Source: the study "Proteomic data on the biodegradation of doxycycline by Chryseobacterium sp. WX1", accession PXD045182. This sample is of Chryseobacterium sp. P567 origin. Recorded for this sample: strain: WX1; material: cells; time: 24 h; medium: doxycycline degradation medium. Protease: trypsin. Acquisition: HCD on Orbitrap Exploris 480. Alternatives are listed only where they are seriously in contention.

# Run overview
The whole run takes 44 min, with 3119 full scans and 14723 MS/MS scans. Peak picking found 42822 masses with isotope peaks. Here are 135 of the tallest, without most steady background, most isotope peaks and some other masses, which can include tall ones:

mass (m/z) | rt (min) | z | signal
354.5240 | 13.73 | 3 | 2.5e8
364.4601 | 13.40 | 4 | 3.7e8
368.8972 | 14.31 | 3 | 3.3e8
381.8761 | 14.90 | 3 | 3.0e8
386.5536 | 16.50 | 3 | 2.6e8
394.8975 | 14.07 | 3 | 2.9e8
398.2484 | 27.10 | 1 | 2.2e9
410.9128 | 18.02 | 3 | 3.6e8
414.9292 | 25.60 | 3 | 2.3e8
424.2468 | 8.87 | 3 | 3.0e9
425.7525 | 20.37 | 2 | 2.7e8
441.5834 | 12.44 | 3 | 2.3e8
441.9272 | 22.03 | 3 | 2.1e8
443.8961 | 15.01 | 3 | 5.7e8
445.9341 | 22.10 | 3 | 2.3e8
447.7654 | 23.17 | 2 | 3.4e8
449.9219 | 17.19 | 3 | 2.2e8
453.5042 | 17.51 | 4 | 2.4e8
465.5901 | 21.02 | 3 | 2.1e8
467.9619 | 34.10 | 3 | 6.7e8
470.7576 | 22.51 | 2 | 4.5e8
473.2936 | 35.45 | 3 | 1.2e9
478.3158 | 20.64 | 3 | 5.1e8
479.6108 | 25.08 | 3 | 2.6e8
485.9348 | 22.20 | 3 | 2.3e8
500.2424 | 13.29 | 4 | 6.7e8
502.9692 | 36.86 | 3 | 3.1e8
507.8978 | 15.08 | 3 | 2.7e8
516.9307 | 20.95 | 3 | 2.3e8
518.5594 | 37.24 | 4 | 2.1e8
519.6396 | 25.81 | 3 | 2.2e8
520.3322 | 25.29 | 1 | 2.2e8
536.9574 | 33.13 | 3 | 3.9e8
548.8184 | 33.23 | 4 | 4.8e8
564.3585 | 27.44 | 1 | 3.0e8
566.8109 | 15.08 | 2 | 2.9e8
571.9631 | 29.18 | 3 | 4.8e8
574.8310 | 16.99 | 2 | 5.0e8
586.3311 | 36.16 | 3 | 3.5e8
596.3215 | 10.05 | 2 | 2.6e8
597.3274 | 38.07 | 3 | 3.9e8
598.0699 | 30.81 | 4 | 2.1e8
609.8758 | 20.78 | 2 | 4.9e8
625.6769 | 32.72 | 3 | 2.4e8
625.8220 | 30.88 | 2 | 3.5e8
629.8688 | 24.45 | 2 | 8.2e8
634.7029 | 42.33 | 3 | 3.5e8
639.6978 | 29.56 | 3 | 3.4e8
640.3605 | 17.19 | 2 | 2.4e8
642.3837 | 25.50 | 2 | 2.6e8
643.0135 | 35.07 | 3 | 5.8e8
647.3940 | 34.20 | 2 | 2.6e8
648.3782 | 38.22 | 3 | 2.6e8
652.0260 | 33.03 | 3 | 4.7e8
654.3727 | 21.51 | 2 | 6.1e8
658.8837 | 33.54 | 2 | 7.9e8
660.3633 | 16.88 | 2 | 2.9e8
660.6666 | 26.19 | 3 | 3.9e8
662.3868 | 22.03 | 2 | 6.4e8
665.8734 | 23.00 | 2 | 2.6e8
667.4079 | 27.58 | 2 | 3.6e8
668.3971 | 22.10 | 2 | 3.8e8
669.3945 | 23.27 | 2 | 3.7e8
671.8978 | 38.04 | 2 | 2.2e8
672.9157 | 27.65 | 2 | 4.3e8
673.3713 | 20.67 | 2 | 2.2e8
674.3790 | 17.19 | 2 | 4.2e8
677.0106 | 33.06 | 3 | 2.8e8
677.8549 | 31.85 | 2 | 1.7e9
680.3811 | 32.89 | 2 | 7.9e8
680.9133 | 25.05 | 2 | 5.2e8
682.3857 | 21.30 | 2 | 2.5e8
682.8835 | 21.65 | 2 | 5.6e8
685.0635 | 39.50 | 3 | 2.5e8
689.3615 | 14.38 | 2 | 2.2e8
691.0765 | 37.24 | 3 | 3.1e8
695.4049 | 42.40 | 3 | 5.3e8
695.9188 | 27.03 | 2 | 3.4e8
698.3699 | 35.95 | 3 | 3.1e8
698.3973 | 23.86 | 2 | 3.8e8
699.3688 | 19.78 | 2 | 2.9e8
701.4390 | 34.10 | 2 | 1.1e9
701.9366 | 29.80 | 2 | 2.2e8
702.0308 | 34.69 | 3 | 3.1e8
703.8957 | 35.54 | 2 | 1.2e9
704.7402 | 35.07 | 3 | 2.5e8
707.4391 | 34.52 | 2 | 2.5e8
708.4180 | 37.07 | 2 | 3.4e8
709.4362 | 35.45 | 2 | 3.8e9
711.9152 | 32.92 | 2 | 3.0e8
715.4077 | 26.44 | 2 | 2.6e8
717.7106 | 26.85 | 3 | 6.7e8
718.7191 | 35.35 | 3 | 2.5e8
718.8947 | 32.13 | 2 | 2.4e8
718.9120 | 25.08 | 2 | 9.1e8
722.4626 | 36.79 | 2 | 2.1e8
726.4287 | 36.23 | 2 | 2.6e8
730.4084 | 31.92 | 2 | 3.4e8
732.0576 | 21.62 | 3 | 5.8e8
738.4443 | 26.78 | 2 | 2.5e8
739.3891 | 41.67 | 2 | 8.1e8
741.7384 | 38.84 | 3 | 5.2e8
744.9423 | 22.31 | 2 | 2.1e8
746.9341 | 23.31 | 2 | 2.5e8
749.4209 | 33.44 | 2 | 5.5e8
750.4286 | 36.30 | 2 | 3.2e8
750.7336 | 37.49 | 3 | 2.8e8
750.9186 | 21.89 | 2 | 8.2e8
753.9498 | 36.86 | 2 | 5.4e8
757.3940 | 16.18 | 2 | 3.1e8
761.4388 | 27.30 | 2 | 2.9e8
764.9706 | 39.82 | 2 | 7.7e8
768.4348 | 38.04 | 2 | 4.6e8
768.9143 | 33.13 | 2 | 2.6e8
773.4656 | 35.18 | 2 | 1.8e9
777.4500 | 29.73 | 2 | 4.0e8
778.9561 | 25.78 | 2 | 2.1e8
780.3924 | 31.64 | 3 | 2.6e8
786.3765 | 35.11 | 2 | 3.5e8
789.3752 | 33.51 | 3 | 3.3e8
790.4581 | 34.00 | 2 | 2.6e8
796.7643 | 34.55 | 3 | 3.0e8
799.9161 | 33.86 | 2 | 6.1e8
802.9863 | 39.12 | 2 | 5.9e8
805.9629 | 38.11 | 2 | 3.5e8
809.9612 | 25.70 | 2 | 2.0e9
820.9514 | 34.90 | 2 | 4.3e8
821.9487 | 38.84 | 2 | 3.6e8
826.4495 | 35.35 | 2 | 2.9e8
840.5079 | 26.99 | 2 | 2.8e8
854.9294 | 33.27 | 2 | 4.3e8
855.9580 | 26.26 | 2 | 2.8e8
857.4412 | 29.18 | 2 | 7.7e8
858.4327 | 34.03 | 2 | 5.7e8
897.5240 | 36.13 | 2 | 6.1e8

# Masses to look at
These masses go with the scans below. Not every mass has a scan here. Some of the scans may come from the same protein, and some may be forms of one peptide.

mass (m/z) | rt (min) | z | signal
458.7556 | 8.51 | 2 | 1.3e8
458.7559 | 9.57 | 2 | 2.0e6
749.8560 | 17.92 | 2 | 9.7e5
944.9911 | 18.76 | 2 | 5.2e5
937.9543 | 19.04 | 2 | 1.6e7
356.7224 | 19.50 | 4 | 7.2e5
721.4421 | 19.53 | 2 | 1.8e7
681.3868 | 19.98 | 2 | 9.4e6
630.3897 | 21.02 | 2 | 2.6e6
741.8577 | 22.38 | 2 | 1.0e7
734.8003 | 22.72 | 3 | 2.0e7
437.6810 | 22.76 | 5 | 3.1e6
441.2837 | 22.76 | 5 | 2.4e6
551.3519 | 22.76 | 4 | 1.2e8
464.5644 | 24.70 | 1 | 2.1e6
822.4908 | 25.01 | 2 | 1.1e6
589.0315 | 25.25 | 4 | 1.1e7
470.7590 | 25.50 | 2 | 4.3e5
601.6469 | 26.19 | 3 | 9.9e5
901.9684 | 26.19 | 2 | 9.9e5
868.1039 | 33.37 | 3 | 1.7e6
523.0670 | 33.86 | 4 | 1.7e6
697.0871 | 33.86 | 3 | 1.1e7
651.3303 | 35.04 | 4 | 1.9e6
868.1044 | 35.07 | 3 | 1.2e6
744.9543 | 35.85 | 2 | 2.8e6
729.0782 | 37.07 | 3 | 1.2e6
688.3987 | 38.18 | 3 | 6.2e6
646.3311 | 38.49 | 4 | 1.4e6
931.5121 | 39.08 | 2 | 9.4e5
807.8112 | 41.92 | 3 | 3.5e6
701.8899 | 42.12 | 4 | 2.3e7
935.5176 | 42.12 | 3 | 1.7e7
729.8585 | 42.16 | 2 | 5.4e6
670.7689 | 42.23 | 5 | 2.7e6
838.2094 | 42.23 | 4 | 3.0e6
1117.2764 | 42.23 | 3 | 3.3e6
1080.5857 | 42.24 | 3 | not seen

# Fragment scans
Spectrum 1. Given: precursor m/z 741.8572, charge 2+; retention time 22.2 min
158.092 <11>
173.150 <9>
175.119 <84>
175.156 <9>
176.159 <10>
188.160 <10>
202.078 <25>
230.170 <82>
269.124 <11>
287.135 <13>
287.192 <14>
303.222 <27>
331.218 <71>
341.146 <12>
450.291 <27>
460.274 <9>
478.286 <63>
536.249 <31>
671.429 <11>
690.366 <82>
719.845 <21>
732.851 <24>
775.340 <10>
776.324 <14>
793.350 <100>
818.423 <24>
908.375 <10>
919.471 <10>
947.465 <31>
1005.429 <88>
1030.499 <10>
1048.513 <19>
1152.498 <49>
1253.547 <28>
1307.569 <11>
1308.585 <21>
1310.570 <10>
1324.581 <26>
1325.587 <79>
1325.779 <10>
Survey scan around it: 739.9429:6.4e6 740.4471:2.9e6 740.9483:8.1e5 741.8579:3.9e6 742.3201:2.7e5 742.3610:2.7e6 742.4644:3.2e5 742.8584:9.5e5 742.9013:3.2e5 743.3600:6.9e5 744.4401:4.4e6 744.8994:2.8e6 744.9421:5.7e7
Matches:
1. [+229.1629]-TFPDQETMER 99%
Peak annotations:
158.092 → y1-NH3
175.119 → y1
230.170 → intact tag
287.135 → y2-NH3
303.222 → a1
331.218 → b1
341.146 → PDQ internal
450.291 → a2
460.274 → b2-H2O
478.286 → b2
536.249 → y4
690.366 → b4
732.851 → parent-H2O(2+)
775.340 → y6-H2O
776.324 → y6-NH3
793.350 → y6
818.423 → b5
908.375 → y7
919.471 → a6
947.465 → b6
1005.429 → y8
1030.499 → b7-H2O
1048.513 → b7
1152.498 → y9
1308.585 → b9

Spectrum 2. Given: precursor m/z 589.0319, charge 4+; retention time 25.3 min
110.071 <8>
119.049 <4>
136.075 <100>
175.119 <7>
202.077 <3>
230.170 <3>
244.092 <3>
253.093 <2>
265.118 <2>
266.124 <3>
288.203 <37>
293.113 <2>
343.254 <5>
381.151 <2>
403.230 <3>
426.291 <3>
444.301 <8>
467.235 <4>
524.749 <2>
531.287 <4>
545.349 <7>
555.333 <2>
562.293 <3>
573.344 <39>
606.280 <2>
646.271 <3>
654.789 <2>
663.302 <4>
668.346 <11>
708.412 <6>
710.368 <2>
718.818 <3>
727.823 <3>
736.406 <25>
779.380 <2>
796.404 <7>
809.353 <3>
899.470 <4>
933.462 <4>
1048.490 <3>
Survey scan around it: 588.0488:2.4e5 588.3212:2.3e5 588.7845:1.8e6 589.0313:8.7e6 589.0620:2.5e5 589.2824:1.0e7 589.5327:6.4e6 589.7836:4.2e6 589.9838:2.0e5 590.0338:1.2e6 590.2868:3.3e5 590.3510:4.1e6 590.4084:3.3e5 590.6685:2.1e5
Matches:
1. [+229.1629]-LTEYYENYDHQHQDIR 99%
Peak annotations:
110.071 → imm H
136.075 → imm Y
175.119 → y1
230.170 → intact tag
244.092 → EN internal
253.093 → DH internal
265.118 → EY-CO internal
266.124 → HQ internal
288.203 → y2
293.113 → EY internal
343.254 → b1
381.151 → DHQ internal
403.230 → y3
426.291 → b2-H2O
444.301 → b2
467.235 → y7(2+)
524.749 → y8(2+)
531.287 → y4
545.349 → a3
555.333 → b3-H2O
573.344 → b3
606.280 → y9(2+)
654.789 → y10-NH3(2+)
663.302 → y10(2+)
668.346 → y5
708.412 → a4
718.818 → y11-H2O(2+)
727.823 → y11(2+)
736.406 → b4
779.380 → y6-NH3
796.404 → y6
809.353 → y12(2+)
899.470 → b5
933.462 → y7
1048.490 → y8

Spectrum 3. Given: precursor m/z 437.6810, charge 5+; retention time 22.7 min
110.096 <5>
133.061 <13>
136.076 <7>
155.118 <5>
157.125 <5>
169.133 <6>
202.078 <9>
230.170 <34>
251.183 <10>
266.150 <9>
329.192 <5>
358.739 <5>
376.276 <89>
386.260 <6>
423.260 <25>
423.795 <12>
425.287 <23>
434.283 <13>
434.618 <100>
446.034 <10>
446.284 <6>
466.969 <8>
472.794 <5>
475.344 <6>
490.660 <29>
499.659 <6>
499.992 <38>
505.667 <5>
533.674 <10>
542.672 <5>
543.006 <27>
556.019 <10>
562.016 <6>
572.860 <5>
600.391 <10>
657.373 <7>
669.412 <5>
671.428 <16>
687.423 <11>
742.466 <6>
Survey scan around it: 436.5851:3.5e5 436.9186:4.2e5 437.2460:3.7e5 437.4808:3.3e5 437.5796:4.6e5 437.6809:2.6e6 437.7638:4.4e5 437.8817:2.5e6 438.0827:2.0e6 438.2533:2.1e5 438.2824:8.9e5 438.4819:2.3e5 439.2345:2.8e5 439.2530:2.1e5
Matches:
1. [+229.1629]-K[+229.1629]EEVK[+229.1629]PVET[-18.0106]VK[+229.1629] 65%
2. [+229.1629]-K[+229.1629]EEVK[+229.1629]PVE[-18.0106]TVK[+229.1629] 20%
Same sequence; the site is what is uncertain.
Peak annotations, assuming the first:
230.170 → intact tag
358.739 → b2(2+)
376.276 → y1
423.260 → b3(2+)
434.618 → b5(3+)
466.969 → b6(3+)
472.794 → b4(2+)
475.344 → y2
499.992 → b7(3+)
543.006 → b8(3+)
669.412 → y4-H2O
687.423 → y4

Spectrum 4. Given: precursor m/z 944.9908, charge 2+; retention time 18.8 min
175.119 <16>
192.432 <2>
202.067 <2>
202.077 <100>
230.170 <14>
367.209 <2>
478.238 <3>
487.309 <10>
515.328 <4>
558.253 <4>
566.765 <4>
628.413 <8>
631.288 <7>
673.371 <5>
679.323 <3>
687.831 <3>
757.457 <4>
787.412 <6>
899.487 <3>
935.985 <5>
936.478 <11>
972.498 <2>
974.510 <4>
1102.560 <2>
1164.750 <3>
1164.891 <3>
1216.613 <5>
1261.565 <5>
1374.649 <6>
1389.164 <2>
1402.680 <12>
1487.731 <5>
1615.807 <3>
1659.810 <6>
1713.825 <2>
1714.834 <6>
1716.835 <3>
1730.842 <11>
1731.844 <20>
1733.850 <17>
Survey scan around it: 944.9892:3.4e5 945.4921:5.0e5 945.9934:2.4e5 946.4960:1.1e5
Matches:
1. K[+229.1629]EGENQGC[+57.0215]EIIQVR 80%
2. [+229.1629]-KEGENQGC[+57.0215]EIIQVR 20%
Same sequence; the site is what is uncertain.
Peak annotations, assuming the first:
175.119 → y1
230.170 → intact tag
478.238 → b7-NH3(2+)
487.309 → b2
515.328 → y4
558.253 → b8-NH3(2+)
566.765 → b8(2+)
628.413 → y5
631.288 → b9(2+)
673.371 → b4
679.323 → b10-NH3(2+)
687.831 → b10(2+)
757.457 → y6
787.412 → b5
899.487 → y7-H2O
935.985 → parent-H2O(2+)
936.478 → parent-NH3(2+)
972.498 → b7
974.510 → y8
1102.560 → y9
1216.613 → y10
1261.565 → b9
1374.649 → b10
1402.680 → y12
1487.731 → b11
1615.807 → b12

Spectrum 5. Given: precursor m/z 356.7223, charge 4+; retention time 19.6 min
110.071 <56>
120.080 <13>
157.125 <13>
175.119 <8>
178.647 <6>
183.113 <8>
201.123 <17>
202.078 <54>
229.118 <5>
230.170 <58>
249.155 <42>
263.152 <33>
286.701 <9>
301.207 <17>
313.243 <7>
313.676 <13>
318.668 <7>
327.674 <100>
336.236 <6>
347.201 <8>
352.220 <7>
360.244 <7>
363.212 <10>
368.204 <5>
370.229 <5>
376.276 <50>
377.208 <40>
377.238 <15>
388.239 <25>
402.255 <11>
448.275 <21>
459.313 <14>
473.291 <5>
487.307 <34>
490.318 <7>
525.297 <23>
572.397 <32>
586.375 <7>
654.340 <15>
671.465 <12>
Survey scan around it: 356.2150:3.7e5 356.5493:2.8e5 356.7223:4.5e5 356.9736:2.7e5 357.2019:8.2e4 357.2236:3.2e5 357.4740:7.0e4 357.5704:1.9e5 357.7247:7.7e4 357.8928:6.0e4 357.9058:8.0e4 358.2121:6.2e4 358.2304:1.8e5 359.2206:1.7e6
Matches:
1. [+229.1629]-ASHEVVIT[-18.0106]K[+229.1629] 90%
Peak annotations:
110.071 → imm H
201.123 → EV-CO internal
229.118 → EV internal
230.170 → intact tag
263.152 → b3(2+)
286.701 → y3(2+)
301.207 → b1
318.668 → b4-H2O(2+)
327.674 → b4(2+)
336.236 → y4(2+)
352.220 → parent-H2O(4+)
360.244 → a2
368.204 → b5-H2O(2+)
370.229 → b2-H2O
376.276 → y1
377.208 → b5(2+)
388.239 → b2
459.313 → y2
525.297 → b3
572.397 → y3
654.340 → b4
671.465 → y4

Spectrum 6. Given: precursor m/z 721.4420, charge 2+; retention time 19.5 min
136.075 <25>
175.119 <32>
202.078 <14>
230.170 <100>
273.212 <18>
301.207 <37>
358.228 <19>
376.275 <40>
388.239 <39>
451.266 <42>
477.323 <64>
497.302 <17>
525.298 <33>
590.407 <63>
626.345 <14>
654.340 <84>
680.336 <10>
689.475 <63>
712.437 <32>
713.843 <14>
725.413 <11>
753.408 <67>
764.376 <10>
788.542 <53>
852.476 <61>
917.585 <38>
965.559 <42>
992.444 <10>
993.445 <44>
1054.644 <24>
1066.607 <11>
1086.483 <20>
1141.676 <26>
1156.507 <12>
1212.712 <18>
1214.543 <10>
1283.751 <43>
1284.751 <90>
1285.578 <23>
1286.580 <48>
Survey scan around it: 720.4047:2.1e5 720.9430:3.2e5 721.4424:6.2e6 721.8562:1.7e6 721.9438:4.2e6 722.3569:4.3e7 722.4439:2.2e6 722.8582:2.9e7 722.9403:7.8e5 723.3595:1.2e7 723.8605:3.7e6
Compared with scan 5, this peptide measures about 18.01 Da heavier. Recurring here: scan 5's b1, b2, b3, b4 and y1. Moved by the same mass: scan 5's y2 to 477.323, y3 to 590.407, y4 to 689.475.
Matches:
1. [+229.1629]-ASHEVVITK[+229.1629] 99%
Peak annotations:
230.170 → intact tag
273.212 → a1
301.207 → b1
376.275 → y1
388.239 → b2
477.323 → y2
497.302 → a3
525.298 → b3
590.407 → y3
626.345 → a4
654.340 → b4
689.475 → y4
712.437 → parent-H2O(2+)
725.413 → a5
753.408 → b5
788.542 → y5
852.476 → b6
917.585 → y6
965.559 → b7
1054.644 → y7
1066.607 → b8
1141.676 → y8

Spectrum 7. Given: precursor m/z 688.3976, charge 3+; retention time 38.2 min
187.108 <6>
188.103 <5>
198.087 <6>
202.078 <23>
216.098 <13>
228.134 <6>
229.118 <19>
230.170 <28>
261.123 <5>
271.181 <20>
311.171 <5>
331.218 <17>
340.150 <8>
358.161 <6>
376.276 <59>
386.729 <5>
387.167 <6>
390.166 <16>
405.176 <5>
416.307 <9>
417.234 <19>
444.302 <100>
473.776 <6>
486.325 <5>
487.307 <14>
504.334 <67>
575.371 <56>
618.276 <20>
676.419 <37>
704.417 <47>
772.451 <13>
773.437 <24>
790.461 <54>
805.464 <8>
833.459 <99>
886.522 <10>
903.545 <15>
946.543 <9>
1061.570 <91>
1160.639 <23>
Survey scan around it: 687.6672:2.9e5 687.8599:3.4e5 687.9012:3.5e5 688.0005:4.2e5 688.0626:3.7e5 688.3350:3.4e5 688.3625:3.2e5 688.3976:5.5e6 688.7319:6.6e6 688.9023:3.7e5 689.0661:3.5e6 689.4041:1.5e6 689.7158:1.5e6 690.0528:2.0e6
Matches:
1. [+229.1629]-TIPYEIDVINTAQK[+229.1629] 99%
Peak annotations:
188.103 → NT-CO internal
198.087 → NT-H2O internal
216.098 → NT internal
228.134 → IN internal
229.118 → ID internal
230.170 → intact tag
261.123 → PY internal
331.218 → b1
340.150 → EID-H2O internal
358.161 → EID internal
376.276 → y1
386.729 → y5-H2O(2+)
390.166 → PYE internal
416.307 → a2
444.302 → b2
486.325 → y2-H2O
487.307 → y2-NH3
504.334 → y2
575.371 → y3
618.276 → PYEID internal
676.419 → y4
704.417 → b4
772.451 → y5-H2O
773.437 → y5-NH3
790.461 → y5
805.464 → a5
833.459 → b5
886.522 → y6-NH3
903.545 → y6
946.543 → b6
1061.570 → b7
1160.639 → b8

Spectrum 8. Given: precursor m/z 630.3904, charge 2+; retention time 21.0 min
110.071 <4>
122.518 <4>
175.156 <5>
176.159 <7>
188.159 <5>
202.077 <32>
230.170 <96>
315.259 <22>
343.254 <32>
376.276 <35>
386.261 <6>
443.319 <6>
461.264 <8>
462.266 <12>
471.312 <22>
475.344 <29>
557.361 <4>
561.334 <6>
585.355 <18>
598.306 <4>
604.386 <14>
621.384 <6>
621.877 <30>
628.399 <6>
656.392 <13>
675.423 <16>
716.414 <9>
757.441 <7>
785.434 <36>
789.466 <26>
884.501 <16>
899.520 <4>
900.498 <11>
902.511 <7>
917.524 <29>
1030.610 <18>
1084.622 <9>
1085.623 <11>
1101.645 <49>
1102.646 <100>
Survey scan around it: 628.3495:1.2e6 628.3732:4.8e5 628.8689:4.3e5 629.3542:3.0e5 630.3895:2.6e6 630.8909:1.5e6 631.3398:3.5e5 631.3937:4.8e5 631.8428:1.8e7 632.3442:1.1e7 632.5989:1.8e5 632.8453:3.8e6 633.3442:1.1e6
Matches:
1. [+229.1629]-LQNAEVK[+229.1629] 99%
Peak annotations:
230.170 → intact tag
315.259 → a1
343.254 → b1
376.276 → y1
443.319 → a2
471.312 → b2
475.344 → y2
557.361 → a3
585.355 → b3
604.386 → y3
621.384 → parent-H2O(2+)
621.877 → parent-NH3(2+)
628.399 → a4
656.392 → b4
675.423 → y4
757.441 → a5
785.434 → b5
789.466 → y5
884.501 → b6
899.520 → y6-H2O
900.498 → y6-NH3
917.524 → y6

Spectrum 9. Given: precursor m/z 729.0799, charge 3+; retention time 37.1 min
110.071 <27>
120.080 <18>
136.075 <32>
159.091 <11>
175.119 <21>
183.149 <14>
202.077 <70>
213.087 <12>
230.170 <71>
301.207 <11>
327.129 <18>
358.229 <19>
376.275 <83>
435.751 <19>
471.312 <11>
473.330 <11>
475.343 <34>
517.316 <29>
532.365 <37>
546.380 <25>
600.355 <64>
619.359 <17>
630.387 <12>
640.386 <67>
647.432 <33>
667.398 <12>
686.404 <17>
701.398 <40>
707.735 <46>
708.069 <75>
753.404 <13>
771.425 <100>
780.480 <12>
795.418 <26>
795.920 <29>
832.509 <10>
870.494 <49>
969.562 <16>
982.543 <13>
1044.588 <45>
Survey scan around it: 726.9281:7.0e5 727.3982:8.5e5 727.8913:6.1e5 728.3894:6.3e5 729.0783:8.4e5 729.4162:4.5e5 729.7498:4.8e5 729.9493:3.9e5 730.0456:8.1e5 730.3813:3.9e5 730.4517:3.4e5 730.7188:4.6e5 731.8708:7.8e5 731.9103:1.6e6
Matches:
1. [+229.1629]-APIEMVVTAPDNATAVK[+229.1629] 99%
Peak annotations:
230.170 → intact tag
301.207 → b1
327.129 → PDN internal
376.275 → y1
475.343 → y2
546.380 → y3
640.386 → b4
647.432 → y4
771.425 → b5
832.509 → y6
870.494 → b6
969.562 → b7
1044.588 → y8

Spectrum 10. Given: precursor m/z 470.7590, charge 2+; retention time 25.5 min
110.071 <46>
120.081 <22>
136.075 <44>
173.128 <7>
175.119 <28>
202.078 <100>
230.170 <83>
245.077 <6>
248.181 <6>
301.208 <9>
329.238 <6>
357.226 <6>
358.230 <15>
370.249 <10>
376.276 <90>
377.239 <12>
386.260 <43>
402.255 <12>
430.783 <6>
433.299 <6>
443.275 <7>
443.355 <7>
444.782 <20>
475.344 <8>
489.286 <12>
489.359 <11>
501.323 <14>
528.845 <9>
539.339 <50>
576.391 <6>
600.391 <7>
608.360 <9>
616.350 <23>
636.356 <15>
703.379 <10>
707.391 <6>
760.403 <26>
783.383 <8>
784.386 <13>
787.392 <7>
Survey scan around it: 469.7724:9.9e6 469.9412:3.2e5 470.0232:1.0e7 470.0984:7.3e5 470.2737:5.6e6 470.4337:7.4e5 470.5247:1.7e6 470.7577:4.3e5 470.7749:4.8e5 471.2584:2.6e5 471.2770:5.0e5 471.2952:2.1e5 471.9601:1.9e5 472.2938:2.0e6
Matches: no peptide assigned

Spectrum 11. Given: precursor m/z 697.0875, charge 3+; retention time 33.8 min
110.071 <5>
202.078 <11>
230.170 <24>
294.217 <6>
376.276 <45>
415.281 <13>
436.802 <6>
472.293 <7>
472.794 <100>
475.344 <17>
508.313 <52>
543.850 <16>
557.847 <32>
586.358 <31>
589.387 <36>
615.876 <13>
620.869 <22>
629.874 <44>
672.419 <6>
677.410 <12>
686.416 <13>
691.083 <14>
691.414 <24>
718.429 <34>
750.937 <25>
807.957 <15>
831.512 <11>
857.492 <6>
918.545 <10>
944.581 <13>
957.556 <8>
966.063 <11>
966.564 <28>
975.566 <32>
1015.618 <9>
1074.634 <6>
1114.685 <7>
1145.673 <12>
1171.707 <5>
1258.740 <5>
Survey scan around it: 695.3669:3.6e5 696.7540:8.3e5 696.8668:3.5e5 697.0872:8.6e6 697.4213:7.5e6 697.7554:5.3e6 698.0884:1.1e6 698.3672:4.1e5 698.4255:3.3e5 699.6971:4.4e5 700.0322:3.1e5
Matches:
1. [+229.1629]-K[+229.1629]IEDAVGSLENVK[+229.1629] 99%
Peak annotations:
230.170 → intact tag
294.217 → b1(2+)
376.276 → y1
415.281 → b3(2+)
472.794 → b4(2+)
475.344 → y2
508.313 → b5(2+)
557.847 → b6(2+)
586.358 → b7(2+)
589.387 → y3
620.869 → b8-H2O(2+)
629.874 → b8(2+)
677.410 → b9-H2O(2+)
686.416 → b9(2+)
691.083 → parent-H2O(3+)
691.414 → parent-NH3(3+)
718.429 → y4
750.937 → b10(2+)
807.957 → b11(2+)
831.512 → y5
857.492 → b12(2+)
918.545 → y6
944.581 → b4
957.556 → y7-H2O
975.566 → y7
1015.618 → b5
1074.634 → y8
1114.685 → b6
1145.673 → y9
1171.707 → b7
1258.740 → b8

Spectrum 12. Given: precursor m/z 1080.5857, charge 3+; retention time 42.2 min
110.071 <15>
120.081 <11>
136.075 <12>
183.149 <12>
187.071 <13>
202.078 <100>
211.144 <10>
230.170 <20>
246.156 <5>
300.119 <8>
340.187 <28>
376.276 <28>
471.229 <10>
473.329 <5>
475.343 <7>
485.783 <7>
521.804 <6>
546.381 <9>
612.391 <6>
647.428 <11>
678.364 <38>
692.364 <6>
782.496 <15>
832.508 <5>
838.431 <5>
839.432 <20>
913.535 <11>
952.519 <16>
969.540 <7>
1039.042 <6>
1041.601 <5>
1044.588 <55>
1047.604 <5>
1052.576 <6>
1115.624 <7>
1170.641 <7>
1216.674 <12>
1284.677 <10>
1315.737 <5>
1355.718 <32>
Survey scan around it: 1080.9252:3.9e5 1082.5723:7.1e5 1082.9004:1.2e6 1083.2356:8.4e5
Relative to scan 9, this peptide measures about 1054.52 Da heavier. Recurring here: scan 9's y1, y2, y3, y4, y6 and y8. Moved by the same mass: that scan's b1 to 1355.718 (b12 here).
Matches:
1. [+229.1629]-TAPIGIMGAENAPIEMVVTAPDNATAVK[+229.1629] 99%
Peak annotations:
230.170 → intact tag
340.187 → PIE internal
376.276 → y1
471.229 → PIEM internal
475.343 → y2
546.381 → y3
612.391 → b4
647.428 → y4
782.496 → b6
832.508 → y6
913.535 → b7
969.540 → y17-H2O(2+)
1041.601 → b9
1044.588 → y8
1115.624 → y9
1170.641 → b10
1216.674 → y10
1284.677 → b11
1315.737 → y11
1355.718 → b12

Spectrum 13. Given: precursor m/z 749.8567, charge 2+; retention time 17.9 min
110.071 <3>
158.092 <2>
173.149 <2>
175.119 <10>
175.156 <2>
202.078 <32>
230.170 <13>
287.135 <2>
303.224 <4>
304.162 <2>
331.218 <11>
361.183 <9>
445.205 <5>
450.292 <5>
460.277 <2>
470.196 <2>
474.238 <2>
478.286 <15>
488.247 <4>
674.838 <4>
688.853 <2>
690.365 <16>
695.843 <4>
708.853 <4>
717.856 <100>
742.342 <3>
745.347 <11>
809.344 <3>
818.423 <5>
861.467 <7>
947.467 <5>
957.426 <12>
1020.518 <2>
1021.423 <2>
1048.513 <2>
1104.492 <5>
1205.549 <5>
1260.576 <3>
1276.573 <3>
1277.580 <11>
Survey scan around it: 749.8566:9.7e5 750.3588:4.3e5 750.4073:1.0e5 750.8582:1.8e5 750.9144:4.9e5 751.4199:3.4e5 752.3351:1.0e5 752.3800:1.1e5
Against scan 1, the neutral mass is about 16.00 Da heavier. Recurring here: scan 1's b1, b2, b4, b5, b6, b7 and y1. Shifted by that mass: that scan's y6 to 809.344, y8 to 1021.423.
Matches:
1. [+229.1629]-TFPDQETM[+15.9949]ER 99%
Peak annotations:
158.092 → y1-NH3
175.119 → y1
230.170 → intact tag
287.135 → y2-NH3
303.224 → a1
304.162 → y2
331.218 → b1
450.292 → a2
460.277 → b2-H2O
478.286 → b2
488.247 → y4-CH4SO
690.365 → b4
717.856 → parent-CH4SO(2+)
745.347 → y6-CH4SO
809.344 → y6
818.423 → b5
947.467 → b6
957.426 → y8-CH4SO
1020.518 → a7
1021.423 → y8
1048.513 → b7
1104.492 → y9-CH4SO

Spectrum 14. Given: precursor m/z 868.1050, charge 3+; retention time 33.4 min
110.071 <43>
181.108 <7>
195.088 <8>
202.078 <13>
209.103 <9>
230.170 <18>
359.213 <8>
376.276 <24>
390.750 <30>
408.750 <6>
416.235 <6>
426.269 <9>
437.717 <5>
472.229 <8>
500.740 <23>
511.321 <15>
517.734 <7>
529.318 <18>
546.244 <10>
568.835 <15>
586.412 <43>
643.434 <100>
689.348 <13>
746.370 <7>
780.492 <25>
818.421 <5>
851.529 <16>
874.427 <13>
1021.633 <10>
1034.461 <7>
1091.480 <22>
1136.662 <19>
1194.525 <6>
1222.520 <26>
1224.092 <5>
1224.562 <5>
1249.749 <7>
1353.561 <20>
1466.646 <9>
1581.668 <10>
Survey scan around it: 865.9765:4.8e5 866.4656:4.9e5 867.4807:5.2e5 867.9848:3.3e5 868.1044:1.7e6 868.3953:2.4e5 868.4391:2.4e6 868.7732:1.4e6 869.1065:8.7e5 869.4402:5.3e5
Matches:
1. [+229.1629]-EGIC[+57.0215]GQC[+57.0215]GMMIN[+0.9840]GIAHGPLK[+229.1629] 99%
Peak annotations:
110.071 → imm H
181.108 → AH-CO internal
195.088 → HG internal
209.103 → AH internal
230.170 → intact tag
359.213 → b1
376.276 → y1
390.750 → y5(2+)
416.235 → b2
426.269 → y6(2+)
511.321 → y8(2+)
529.318 → b3
568.835 → y9(2+)
586.412 → y3
643.434 → y4
689.348 → b4
746.370 → b5
780.492 → y5
851.529 → y6
874.427 → b6
1021.633 → y8
1034.461 → b7
1091.480 → b8
1136.662 → y9
1194.525 → a9
1222.520 → b9
1249.749 → y10
1353.561 → b10
1466.646 → b11
1581.668 → b12

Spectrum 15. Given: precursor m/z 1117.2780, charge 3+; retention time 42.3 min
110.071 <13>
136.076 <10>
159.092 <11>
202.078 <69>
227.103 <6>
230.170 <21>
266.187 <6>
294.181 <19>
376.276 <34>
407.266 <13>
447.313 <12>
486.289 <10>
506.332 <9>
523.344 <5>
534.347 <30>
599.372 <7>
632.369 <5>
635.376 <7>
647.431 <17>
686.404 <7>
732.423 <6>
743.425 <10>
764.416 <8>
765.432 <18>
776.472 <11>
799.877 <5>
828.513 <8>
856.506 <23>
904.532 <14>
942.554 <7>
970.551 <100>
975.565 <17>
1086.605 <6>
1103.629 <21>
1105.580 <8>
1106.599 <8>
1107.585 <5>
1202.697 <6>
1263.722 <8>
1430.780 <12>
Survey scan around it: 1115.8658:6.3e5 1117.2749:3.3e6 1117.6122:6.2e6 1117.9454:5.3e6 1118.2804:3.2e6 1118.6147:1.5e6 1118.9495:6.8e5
Matches:
1. [+229.1629]-QQLSGLNPPVLVEEWGGNVQAQEISAK[+229.1629] 99%
Peak annotations:
159.092 → imm W
230.170 → intact tag
294.181 → PPV internal
376.276 → y1
407.266 → PPVL internal
447.313 → y2
486.289 → b2
506.332 → PPVLV internal
534.347 → y3
599.372 → b3
635.376 → PPVLVE internal
647.431 → y4
686.404 → b4
743.425 → b5
776.472 → y5
828.513 → a6
856.506 → b6
904.532 → y6
942.554 → a7
970.551 → b7
975.565 → y7
1086.605 → y8-NH3
1103.629 → y8
1202.697 → y9
1263.722 → b10
1430.780 → y12

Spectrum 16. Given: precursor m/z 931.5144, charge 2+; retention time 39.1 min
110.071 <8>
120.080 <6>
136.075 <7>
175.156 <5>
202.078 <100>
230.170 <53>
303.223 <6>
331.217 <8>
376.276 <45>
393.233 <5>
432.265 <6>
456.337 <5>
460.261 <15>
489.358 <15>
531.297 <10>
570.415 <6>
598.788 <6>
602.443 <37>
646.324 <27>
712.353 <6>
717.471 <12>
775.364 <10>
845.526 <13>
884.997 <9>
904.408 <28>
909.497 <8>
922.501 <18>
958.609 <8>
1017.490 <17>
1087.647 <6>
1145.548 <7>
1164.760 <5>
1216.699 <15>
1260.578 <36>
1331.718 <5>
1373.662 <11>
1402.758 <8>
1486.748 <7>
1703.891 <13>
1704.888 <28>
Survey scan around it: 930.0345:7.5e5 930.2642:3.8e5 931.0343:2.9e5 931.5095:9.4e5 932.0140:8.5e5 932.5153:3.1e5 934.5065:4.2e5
Matches:
1. [+229.1629]-TEADEEIQDLLK[+229.1629] 99%
Peak annotations:
230.170 → intact tag
303.223 → a1
331.217 → b1
376.276 → y1
432.265 → a2
460.261 → b2
489.358 → y2
531.297 → b3
602.443 → y3
646.324 → b4
717.471 → y4
775.364 → b5
845.526 → y5
904.408 → b6
922.501 → parent-H2O(2+)
958.609 → y6
1017.490 → b7
1087.647 → y7
1145.548 → b8
1216.699 → y8
1260.578 → b9
1331.718 → y9
1373.662 → b10
1402.758 → y10
1486.748 → b11

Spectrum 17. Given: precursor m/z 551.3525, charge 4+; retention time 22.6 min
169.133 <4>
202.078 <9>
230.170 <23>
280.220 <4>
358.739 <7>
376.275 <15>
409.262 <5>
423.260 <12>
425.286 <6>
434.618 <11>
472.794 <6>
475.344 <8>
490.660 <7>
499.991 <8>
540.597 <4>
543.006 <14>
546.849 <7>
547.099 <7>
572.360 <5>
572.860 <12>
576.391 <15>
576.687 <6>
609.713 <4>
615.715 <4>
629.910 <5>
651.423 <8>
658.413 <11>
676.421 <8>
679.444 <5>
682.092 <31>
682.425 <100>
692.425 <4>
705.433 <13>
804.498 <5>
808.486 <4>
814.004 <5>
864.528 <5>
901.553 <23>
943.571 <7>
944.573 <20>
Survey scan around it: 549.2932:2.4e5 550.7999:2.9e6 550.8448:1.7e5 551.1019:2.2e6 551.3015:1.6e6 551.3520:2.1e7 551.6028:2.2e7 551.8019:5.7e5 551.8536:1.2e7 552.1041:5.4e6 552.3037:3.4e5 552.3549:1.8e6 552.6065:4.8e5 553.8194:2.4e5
Matches:
1. [+229.1629]-K[+229.1629]EEVK[+229.1629]PVETVK[+229.1629] 99%
Peak annotations:
230.170 → intact tag
358.739 → b2(2+)
376.275 → y1
423.260 → b3(2+)
434.618 → b5(3+)
472.794 → b4(2+)
475.344 → y2
499.991 → b7(3+)
543.006 → b8(3+)
546.849 → parent-H2O(4+)
547.099 → parent-NH3(4+)
576.391 → y3
576.687 → b9(3+)
609.713 → b10(3+)
629.910 → y7(2+)
651.423 → b5(2+)
679.444 → y8(2+)
705.433 → y4
804.498 → y5
808.486 → y10(2+)
814.004 → b8(2+)
864.528 → b9(2+)
901.553 → y6
944.573 → b4

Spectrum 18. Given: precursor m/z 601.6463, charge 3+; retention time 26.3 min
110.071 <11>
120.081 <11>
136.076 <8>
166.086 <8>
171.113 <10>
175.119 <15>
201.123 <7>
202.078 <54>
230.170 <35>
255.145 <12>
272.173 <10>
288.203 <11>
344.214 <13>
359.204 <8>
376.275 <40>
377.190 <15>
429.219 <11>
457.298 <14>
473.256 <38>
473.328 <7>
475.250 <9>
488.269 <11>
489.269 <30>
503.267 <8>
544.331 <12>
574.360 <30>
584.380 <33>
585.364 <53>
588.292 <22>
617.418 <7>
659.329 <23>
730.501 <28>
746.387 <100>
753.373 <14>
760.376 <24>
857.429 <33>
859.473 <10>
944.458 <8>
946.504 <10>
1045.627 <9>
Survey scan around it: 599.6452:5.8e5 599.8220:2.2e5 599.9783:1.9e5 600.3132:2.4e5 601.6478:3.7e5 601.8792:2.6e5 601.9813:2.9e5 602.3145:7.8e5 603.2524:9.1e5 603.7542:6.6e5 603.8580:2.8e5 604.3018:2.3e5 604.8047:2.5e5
Matches:
1. [+229.1629]-NISSDISPTAGQMPR 99%
Peak annotations:
175.119 → y1
230.170 → intact tag
255.145 → y2-NH3
272.173 → y2
344.214 → b1
429.219 → y8(2+)
457.298 → b2
544.331 → b3
588.292 → y5
659.329 → y6
746.387 → b5
760.376 → y7
857.429 → y8
859.473 → b6
944.458 → y9
946.504 → b7

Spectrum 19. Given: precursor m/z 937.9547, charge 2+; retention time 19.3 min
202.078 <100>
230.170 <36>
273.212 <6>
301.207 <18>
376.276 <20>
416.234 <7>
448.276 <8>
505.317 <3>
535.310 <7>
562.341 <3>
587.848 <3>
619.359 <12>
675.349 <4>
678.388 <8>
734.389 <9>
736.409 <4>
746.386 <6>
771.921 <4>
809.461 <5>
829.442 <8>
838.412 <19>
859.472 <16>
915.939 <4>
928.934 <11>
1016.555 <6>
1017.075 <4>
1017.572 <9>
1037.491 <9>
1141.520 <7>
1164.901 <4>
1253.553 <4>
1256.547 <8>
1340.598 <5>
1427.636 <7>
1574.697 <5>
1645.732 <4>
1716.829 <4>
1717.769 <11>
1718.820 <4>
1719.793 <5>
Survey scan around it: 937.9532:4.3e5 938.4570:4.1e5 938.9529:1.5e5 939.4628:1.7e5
Matches:
1. [+229.1629]-AFSSTDTSDDNEK[+229.1629] 99%
Peak annotations:
230.170 → intact tag
273.212 → a1
301.207 → b1
376.276 → y1
448.276 → b2
505.317 → y2
535.310 → b3
619.359 → y3
734.389 → y4
838.412 → b6
1037.491 → y7
1141.520 → b9
1253.553 → y9
1256.547 → b10
1340.598 → y10
1427.636 → y11
1574.697 → y12

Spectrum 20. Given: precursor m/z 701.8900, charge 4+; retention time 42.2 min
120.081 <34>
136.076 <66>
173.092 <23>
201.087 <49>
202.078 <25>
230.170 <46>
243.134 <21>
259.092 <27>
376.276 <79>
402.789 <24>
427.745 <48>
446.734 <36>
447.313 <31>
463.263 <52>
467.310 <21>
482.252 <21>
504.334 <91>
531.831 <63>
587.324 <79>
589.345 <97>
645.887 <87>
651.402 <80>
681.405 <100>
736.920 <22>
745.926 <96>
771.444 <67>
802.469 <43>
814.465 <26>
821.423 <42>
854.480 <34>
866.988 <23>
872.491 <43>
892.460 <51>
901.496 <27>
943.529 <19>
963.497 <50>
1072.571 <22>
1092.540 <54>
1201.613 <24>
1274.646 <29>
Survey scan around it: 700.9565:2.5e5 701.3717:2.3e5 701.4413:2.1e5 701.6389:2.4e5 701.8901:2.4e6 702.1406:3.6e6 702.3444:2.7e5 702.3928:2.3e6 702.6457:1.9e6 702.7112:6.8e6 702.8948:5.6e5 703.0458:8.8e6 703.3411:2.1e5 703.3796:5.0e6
Matches:
1. [+229.1629]-EEVLATAEELDVIDN[+0.9840]EAK[+229.1629]K[+229.1629] 95%
Peak annotations:
230.170 → intact tag
376.276 → y1
402.789 → y3(2+)
467.310 → y4(2+)
587.324 → b3
736.920 → y9-H2O(2+)
745.926 → y9(2+)
771.444 → b5
802.469 → y10(2+)
854.480 → b6-H2O
866.988 → y11(2+)
872.491 → b6
943.529 → b7
1072.571 → b8
1201.613 → b9

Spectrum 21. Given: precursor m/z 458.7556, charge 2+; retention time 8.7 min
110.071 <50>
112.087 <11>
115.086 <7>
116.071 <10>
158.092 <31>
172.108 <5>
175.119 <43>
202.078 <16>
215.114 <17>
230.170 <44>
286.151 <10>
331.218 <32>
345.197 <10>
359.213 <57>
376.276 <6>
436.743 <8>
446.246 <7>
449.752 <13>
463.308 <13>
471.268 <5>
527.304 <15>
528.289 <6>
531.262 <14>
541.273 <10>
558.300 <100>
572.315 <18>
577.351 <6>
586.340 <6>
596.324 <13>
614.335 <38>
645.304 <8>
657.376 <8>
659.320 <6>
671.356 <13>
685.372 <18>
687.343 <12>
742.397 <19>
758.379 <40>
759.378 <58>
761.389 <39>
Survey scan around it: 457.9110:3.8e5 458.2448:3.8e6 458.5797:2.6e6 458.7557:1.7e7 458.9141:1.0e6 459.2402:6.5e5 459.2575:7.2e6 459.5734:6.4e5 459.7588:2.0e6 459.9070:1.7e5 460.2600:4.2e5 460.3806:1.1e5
Matches:
1. [+229.1629]-EPASAGR 95%
Peak annotations:
112.087 → imm R-NH3
158.092 → y1-NH3
175.119 → y1
215.114 → y2-NH3
230.170 → intact tag
286.151 → y3-NH3
331.218 → a1
359.213 → b1
449.752 → parent-H2O(2+)
527.304 → b3
541.273 → y6-NH3
558.300 → y6
586.340 → a4
596.324 → b4-H2O
614.335 → b4
657.376 → a5
685.372 → b5
742.397 → b6

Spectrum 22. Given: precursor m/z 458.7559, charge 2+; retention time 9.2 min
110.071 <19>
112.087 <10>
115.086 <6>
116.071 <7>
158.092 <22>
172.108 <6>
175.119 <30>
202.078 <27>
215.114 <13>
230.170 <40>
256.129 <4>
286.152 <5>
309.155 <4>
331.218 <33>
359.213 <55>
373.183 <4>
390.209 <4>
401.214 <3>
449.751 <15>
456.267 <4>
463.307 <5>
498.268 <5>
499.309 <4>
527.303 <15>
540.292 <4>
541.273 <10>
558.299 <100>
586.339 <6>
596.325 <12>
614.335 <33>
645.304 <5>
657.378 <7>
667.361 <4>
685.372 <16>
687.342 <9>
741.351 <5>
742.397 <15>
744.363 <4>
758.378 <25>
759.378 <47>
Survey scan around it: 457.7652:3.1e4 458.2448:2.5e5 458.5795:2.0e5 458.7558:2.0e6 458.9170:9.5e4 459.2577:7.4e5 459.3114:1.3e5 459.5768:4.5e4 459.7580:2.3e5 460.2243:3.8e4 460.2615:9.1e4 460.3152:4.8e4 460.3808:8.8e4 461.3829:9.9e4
Same precursor as scan 21. The peaks in common include that scan's b1, b3, b4, b5, b6, y1 and y6.
Matches:
1. [+229.1629]-EPASAGR 99%
Peak annotations:
112.087 → imm R-NH3
158.092 → y1-NH3
175.119 → y1
215.114 → y2-NH3
230.170 → intact tag
256.129 → PAS internal
286.152 → y3-NH3
331.218 → a1
359.213 → b1
373.183 → y4-NH3
390.209 → y4
449.751 → parent-H2O(2+)
456.267 → b2
499.309 → a3
527.303 → b3
540.292 → y6-H2O
541.273 → y6-NH3
558.299 → y6
586.339 → a4
596.325 → b4-H2O
614.335 → b4
657.378 → a5
667.361 → b5-H2O
685.372 → b5
742.397 → b6

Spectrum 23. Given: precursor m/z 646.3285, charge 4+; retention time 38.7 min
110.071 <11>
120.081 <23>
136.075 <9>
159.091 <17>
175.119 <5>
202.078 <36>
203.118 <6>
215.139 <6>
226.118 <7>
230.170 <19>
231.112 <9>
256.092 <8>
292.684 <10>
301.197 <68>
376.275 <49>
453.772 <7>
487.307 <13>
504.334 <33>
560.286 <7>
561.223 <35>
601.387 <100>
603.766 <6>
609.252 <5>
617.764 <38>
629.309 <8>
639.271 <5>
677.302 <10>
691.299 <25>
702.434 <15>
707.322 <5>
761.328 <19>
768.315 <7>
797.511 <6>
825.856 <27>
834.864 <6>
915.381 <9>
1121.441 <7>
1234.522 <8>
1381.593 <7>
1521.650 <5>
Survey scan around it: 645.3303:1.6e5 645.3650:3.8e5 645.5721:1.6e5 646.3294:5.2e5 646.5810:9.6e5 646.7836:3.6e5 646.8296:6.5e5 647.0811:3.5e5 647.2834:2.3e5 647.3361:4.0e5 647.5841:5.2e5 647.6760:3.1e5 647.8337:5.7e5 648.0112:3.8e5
Matches: unknown

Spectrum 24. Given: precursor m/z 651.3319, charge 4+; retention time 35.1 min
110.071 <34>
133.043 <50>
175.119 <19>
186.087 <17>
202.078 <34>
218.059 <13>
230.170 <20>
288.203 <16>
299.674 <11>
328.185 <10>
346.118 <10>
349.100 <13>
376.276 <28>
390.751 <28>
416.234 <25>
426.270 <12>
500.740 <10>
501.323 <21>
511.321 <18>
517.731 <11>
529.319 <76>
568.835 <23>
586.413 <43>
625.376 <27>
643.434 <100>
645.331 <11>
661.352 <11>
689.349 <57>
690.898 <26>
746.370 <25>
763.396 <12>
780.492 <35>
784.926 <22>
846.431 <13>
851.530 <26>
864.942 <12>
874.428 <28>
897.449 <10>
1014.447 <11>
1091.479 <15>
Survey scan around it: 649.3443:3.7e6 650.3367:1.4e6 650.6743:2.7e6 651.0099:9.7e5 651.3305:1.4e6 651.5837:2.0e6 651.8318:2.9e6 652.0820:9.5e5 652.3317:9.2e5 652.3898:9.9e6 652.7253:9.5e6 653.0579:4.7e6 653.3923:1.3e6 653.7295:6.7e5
Same neutral mass as scan 14, at another charge, but 2 min later. Recurring here: scan 14's y3, y4, y5, y5(2+), y6, y6(2+), y8(2+) and y9(2+).
Matches:
1. [+229.1629]-EGIC[+57.0215]GQC[+57.0215]GMMIN[+0.9840]GIAHGPLK[+229.1629] 98%
Peak annotations:
110.071 → imm H
133.043 → imm C(cam)
186.087 → GQ internal
218.059 → C[+57.0215]G internal
230.170 → intact tag
346.118 → C[+57.0215]GQ internal
349.100 → C[+57.0215]GM internal
376.276 → y1
390.751 → y5(2+)
416.234 → b2
426.270 → y6(2+)
501.323 → a3
511.321 → y8(2+)
529.319 → b3
568.835 → y9(2+)
586.413 → y3
625.376 → y10(2+)
643.434 → y4
661.352 → a4
689.349 → b4
690.898 → y11(2+)
746.370 → b5
780.492 → y5
784.926 → y13(2+)
846.431 → a6
851.530 → y6
864.942 → y14(2+)
874.428 → b6
1091.479 → b8

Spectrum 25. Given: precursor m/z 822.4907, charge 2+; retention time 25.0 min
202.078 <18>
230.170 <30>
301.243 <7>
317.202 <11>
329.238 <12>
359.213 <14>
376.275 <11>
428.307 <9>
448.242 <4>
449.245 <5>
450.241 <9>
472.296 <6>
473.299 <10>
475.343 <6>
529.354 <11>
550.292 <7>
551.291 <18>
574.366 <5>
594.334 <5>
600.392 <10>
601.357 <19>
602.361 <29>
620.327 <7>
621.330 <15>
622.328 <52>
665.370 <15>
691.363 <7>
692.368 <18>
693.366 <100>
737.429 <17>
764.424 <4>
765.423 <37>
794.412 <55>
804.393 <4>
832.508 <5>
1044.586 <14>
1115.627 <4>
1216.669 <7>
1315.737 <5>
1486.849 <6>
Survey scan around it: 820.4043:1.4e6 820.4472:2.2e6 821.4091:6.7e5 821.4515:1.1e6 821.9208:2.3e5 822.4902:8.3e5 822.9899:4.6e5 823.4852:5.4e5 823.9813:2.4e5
Relative to scan 9, the neutral mass is about 541.25 Da lighter. Shared peaks include scan 9's y1, y2, y6 and y8. Moved by the same mass: that scan's b6 to 329.238 (b1 here), b7 to 428.307 (b2 here).
Matches:
1. [+229.1629]-VVTAPDNATAVK[+229.1629] 99%
Peak annotations:
230.170 → intact tag
301.243 → a1
329.238 → b1
376.275 → y1
428.307 → b2
475.343 → y2
529.354 → b3
600.392 → b4
832.508 → y6
1044.586 → y8
1115.627 → y9
1216.669 → y10
1315.737 → y11

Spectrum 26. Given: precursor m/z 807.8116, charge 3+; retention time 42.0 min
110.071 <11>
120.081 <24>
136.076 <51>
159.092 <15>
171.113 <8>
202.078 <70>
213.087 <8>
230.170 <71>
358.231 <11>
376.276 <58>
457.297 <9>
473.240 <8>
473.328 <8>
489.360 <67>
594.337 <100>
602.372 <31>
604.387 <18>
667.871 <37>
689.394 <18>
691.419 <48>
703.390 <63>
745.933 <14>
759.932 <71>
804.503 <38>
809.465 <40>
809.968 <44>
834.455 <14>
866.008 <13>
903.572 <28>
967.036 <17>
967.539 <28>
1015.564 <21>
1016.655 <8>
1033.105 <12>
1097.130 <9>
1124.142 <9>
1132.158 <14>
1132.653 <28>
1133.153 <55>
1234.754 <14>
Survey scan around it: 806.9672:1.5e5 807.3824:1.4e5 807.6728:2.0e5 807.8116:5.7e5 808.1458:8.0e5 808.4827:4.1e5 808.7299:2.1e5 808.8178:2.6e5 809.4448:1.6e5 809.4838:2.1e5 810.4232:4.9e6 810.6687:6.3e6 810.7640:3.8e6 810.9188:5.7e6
Matches:
1. [+229.1629]-QVEK[+229.1629]EDFALVISDIK[+229.1629] 99%
Peak annotations:
120.081 → imm F
230.170 → intact tag
358.231 → b1
376.276 → y1
457.297 → b2
489.360 → y2
594.337 → b6(2+)
604.387 → y3
667.871 → b7(2+)
691.419 → y4
703.390 → b8(2+)
759.932 → b9(2+)
804.503 → y5
809.465 → b10(2+)
809.968 → b10(2+) isotope
866.008 → b11(2+)
903.572 → y6
967.036 → b13(2+)
967.539 → b13(2+) isotope
1016.655 → y7
1234.754 → y9

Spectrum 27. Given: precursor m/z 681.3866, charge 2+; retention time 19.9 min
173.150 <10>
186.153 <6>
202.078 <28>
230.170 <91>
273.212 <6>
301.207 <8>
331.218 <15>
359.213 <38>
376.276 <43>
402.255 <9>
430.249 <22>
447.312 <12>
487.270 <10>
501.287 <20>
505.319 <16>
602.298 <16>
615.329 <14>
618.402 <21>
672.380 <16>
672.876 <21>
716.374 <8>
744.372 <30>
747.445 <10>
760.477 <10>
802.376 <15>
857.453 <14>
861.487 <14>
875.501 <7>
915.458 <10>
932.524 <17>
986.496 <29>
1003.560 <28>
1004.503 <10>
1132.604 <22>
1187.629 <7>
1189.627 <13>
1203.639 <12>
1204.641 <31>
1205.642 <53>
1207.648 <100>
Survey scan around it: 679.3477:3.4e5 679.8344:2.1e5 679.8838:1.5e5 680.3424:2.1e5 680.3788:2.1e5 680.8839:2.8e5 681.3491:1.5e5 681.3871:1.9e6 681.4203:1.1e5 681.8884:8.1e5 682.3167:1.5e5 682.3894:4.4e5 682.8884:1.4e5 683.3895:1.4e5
Matches:
1. [+229.1629]-EAANELEK[+229.1629] 99%
Peak annotations:
230.170 → intact tag
331.218 → a1
359.213 → b1
376.276 → y1
402.255 → a2
430.249 → b2
501.287 → b3
505.319 → y2
615.329 → b4
618.402 → y3
672.380 → parent-H2O(2+)
672.876 → parent-NH3(2+)
716.374 → a5
744.372 → b5
747.445 → y4
857.453 → b6
861.487 → y5
932.524 → y6
986.496 → b7
1003.560 → y7

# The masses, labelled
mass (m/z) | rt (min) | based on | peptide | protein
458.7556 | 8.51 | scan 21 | [+229.1629]-EPASAGR | Transketolase (A0A411DMD5)
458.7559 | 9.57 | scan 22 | [+229.1629]-EPASAGR | Transketolase (A0A411DMD5)
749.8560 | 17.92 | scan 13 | [+229.1629]-TFPDQETM[+15.9949]ER | Protein BatD (A0A411DIZ1)
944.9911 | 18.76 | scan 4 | K[+229.1629]EGENQGC[+57.0215]EIIQVR (site uncertain) | Transketolase (A0A411DMD5)
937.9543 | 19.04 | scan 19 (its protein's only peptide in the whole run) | [+229.1629]-AFSSTDTSDDNEK[+229.1629] | Uncharacterized protein (A0AAJ1VND4) (rests on one peptide)
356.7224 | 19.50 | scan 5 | [+229.1629]-ASHEVVIT[-18.0106]K[+229.1629] | infB
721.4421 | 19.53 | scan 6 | [+229.1629]-ASHEVVITK[+229.1629] | infB
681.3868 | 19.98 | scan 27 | [+229.1629]-EAANELEK[+229.1629] | Transketolase (A0A411DMD5)
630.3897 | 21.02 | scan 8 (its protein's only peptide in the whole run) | [+229.1629]-LQNAEVK[+229.1629] | DEAD/DEAH box helicase (A0A411DMS4) (rests on one peptide)
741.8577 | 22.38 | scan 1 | [+229.1629]-TFPDQETMER | Protein BatD (A0A411DIZ1)
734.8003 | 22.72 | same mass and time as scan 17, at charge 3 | [+229.1629]-K[+229.1629]EEVK[+229.1629]PVETVK[+229.1629] | infB
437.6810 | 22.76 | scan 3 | [+229.1629]-K[+229.1629]EEVK[+229.1629]PVET[-18.0106]VK[+229.1629] (site uncertain) | infB
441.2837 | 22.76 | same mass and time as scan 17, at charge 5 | [+229.1629]-K[+229.1629]EEVK[+229.1629]PVETVK[+229.1629] | infB
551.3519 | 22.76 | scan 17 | [+229.1629]-K[+229.1629]EEVK[+229.1629]PVETVK[+229.1629] | infB
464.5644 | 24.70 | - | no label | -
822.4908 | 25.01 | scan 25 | [+229.1629]-VVTAPDNATAVK[+229.1629] | Efflux RND transporter permease subunit (A0A411DQD1)
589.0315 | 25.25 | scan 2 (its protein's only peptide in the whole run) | [+229.1629]-LTEYYENYDHQHQDIR | M20/M25/M40 family metallo-hydrolase (A0A411DT75) (rests on one peptide)
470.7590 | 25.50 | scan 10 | no label | -
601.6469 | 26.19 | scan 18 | [+229.1629]-NISSDISPTAGQMPR | Transketolase (A0A411DMD5)
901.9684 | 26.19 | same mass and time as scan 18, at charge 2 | [+229.1629]-NISSDISPTAGQMPR | Transketolase (A0A411DMD5)
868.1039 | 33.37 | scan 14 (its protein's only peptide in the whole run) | [+229.1629]-EGIC[+57.0215]GQC[+57.0215]GMMIN[+0.9840]GIAHGPLK[+229.1629] | Succinate dehydrogenase/fumarate reductase iron-sulfur subunit (A0A411DJE8) (rests on one peptide)
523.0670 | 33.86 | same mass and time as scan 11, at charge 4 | [+229.1629]-K[+229.1629]IEDAVGSLENVK[+229.1629] | Efflux RND transporter permease subunit (A0A411DQD1)
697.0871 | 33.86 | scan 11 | [+229.1629]-K[+229.1629]IEDAVGSLENVK[+229.1629] | Efflux RND transporter permease subunit (A0A411DQD1)
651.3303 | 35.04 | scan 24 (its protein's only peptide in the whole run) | [+229.1629]-EGIC[+57.0215]GQC[+57.0215]GMMIN[+0.9840]GIAHGPLK[+229.1629] | Succinate dehydrogenase/fumarate reductase iron-sulfur subunit (A0A411DJE8) (rests on one peptide)
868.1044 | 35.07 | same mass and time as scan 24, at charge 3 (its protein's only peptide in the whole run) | [+229.1629]-EGIC[+57.0215]GQC[+57.0215]GMMIN[+0.9840]GIAHGPLK[+229.1629] | Succinate dehydrogenase/fumarate reductase iron-sulfur subunit (A0A411DJE8) (rests on one peptide)
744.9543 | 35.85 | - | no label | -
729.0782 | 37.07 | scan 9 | [+229.1629]-APIEMVVTAPDNATAVK[+229.1629] | Efflux RND transporter permease subunit (A0A411DQD1)
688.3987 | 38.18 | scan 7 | [+229.1629]-TIPYEIDVINTAQK[+229.1629] | Protein BatD (A0A411DIZ1)
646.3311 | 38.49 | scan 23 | no label | -
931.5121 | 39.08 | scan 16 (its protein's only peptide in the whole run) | [+229.1629]-TEADEEIQDLLK[+229.1629] | Aminotransferase class I and II (A0A411DQ96) (rests on one peptide)
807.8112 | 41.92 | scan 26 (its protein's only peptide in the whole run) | [+229.1629]-QVEK[+229.1629]EDFALVISDIK[+229.1629] | Sigma-54-dependent Fis family transcriptional regulator (A0A1Z3VZM3) (rests on one peptide)
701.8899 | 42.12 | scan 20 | [+229.1629]-EEVLATAEELDVIDN[+0.9840]EAK[+229.1629]K[+229.1629] | a variant or close relative of Transketolase (A0A411DMD5)
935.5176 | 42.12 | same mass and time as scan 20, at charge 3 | [+229.1629]-EEVLATAEELDVIDN[+0.9840]EAK[+229.1629]K[+229.1629] | a variant or close relative of Transketolase (A0A411DMD5)
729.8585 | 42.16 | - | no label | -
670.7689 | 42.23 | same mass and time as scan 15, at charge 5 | [+229.1629]-QQLSGLNPPVLVEEWGGNVQAQEISAK[+229.1629] | infB
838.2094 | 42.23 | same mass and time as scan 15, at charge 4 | [+229.1629]-QQLSGLNPPVLVEEWGGNVQAQEISAK[+229.1629] | infB
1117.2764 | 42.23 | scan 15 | [+229.1629]-QQLSGLNPPVLVEEWGGNVQAQEISAK[+229.1629] | infB
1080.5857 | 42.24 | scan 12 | [+229.1629]-TAPIGIMGAENAPIEMVVTAPDNATAVK[+229.1629] | Efflux RND transporter permease subunit (A0A411DQD1)

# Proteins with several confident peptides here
- Scans 1, 7 and 13: 2 peptides of Protein BatD (EU348_03860, A0A411DIZ1, Chryseobacterium indologenes). These scans cover residues 107-120 and 264-273 of its 298 residues.
- Scans 3, 5, 6, 15 and 17: 3 peptides of Translation initiation factor IF-2 (infB, A0A411DR33, Chryseobacterium indologenes). These scans cover residues 60-68, 180-190 and 609-635 of its 989 residues.
- Scans 4, 18, 20, 21, 22 and 27: 5 peptides of Transketolase (EU348_10100, A0A411DMD5, Chryseobacterium indologenes) or of its close relatives.
- Scans 9, 11, 12 and 25: 4 peptides of Efflux RND transporter permease subunit (EU348_15835, A0A411DQD1, Chryseobacterium indologenes). These scans cover residues 66-78 and 663-690 of its 1062 residues.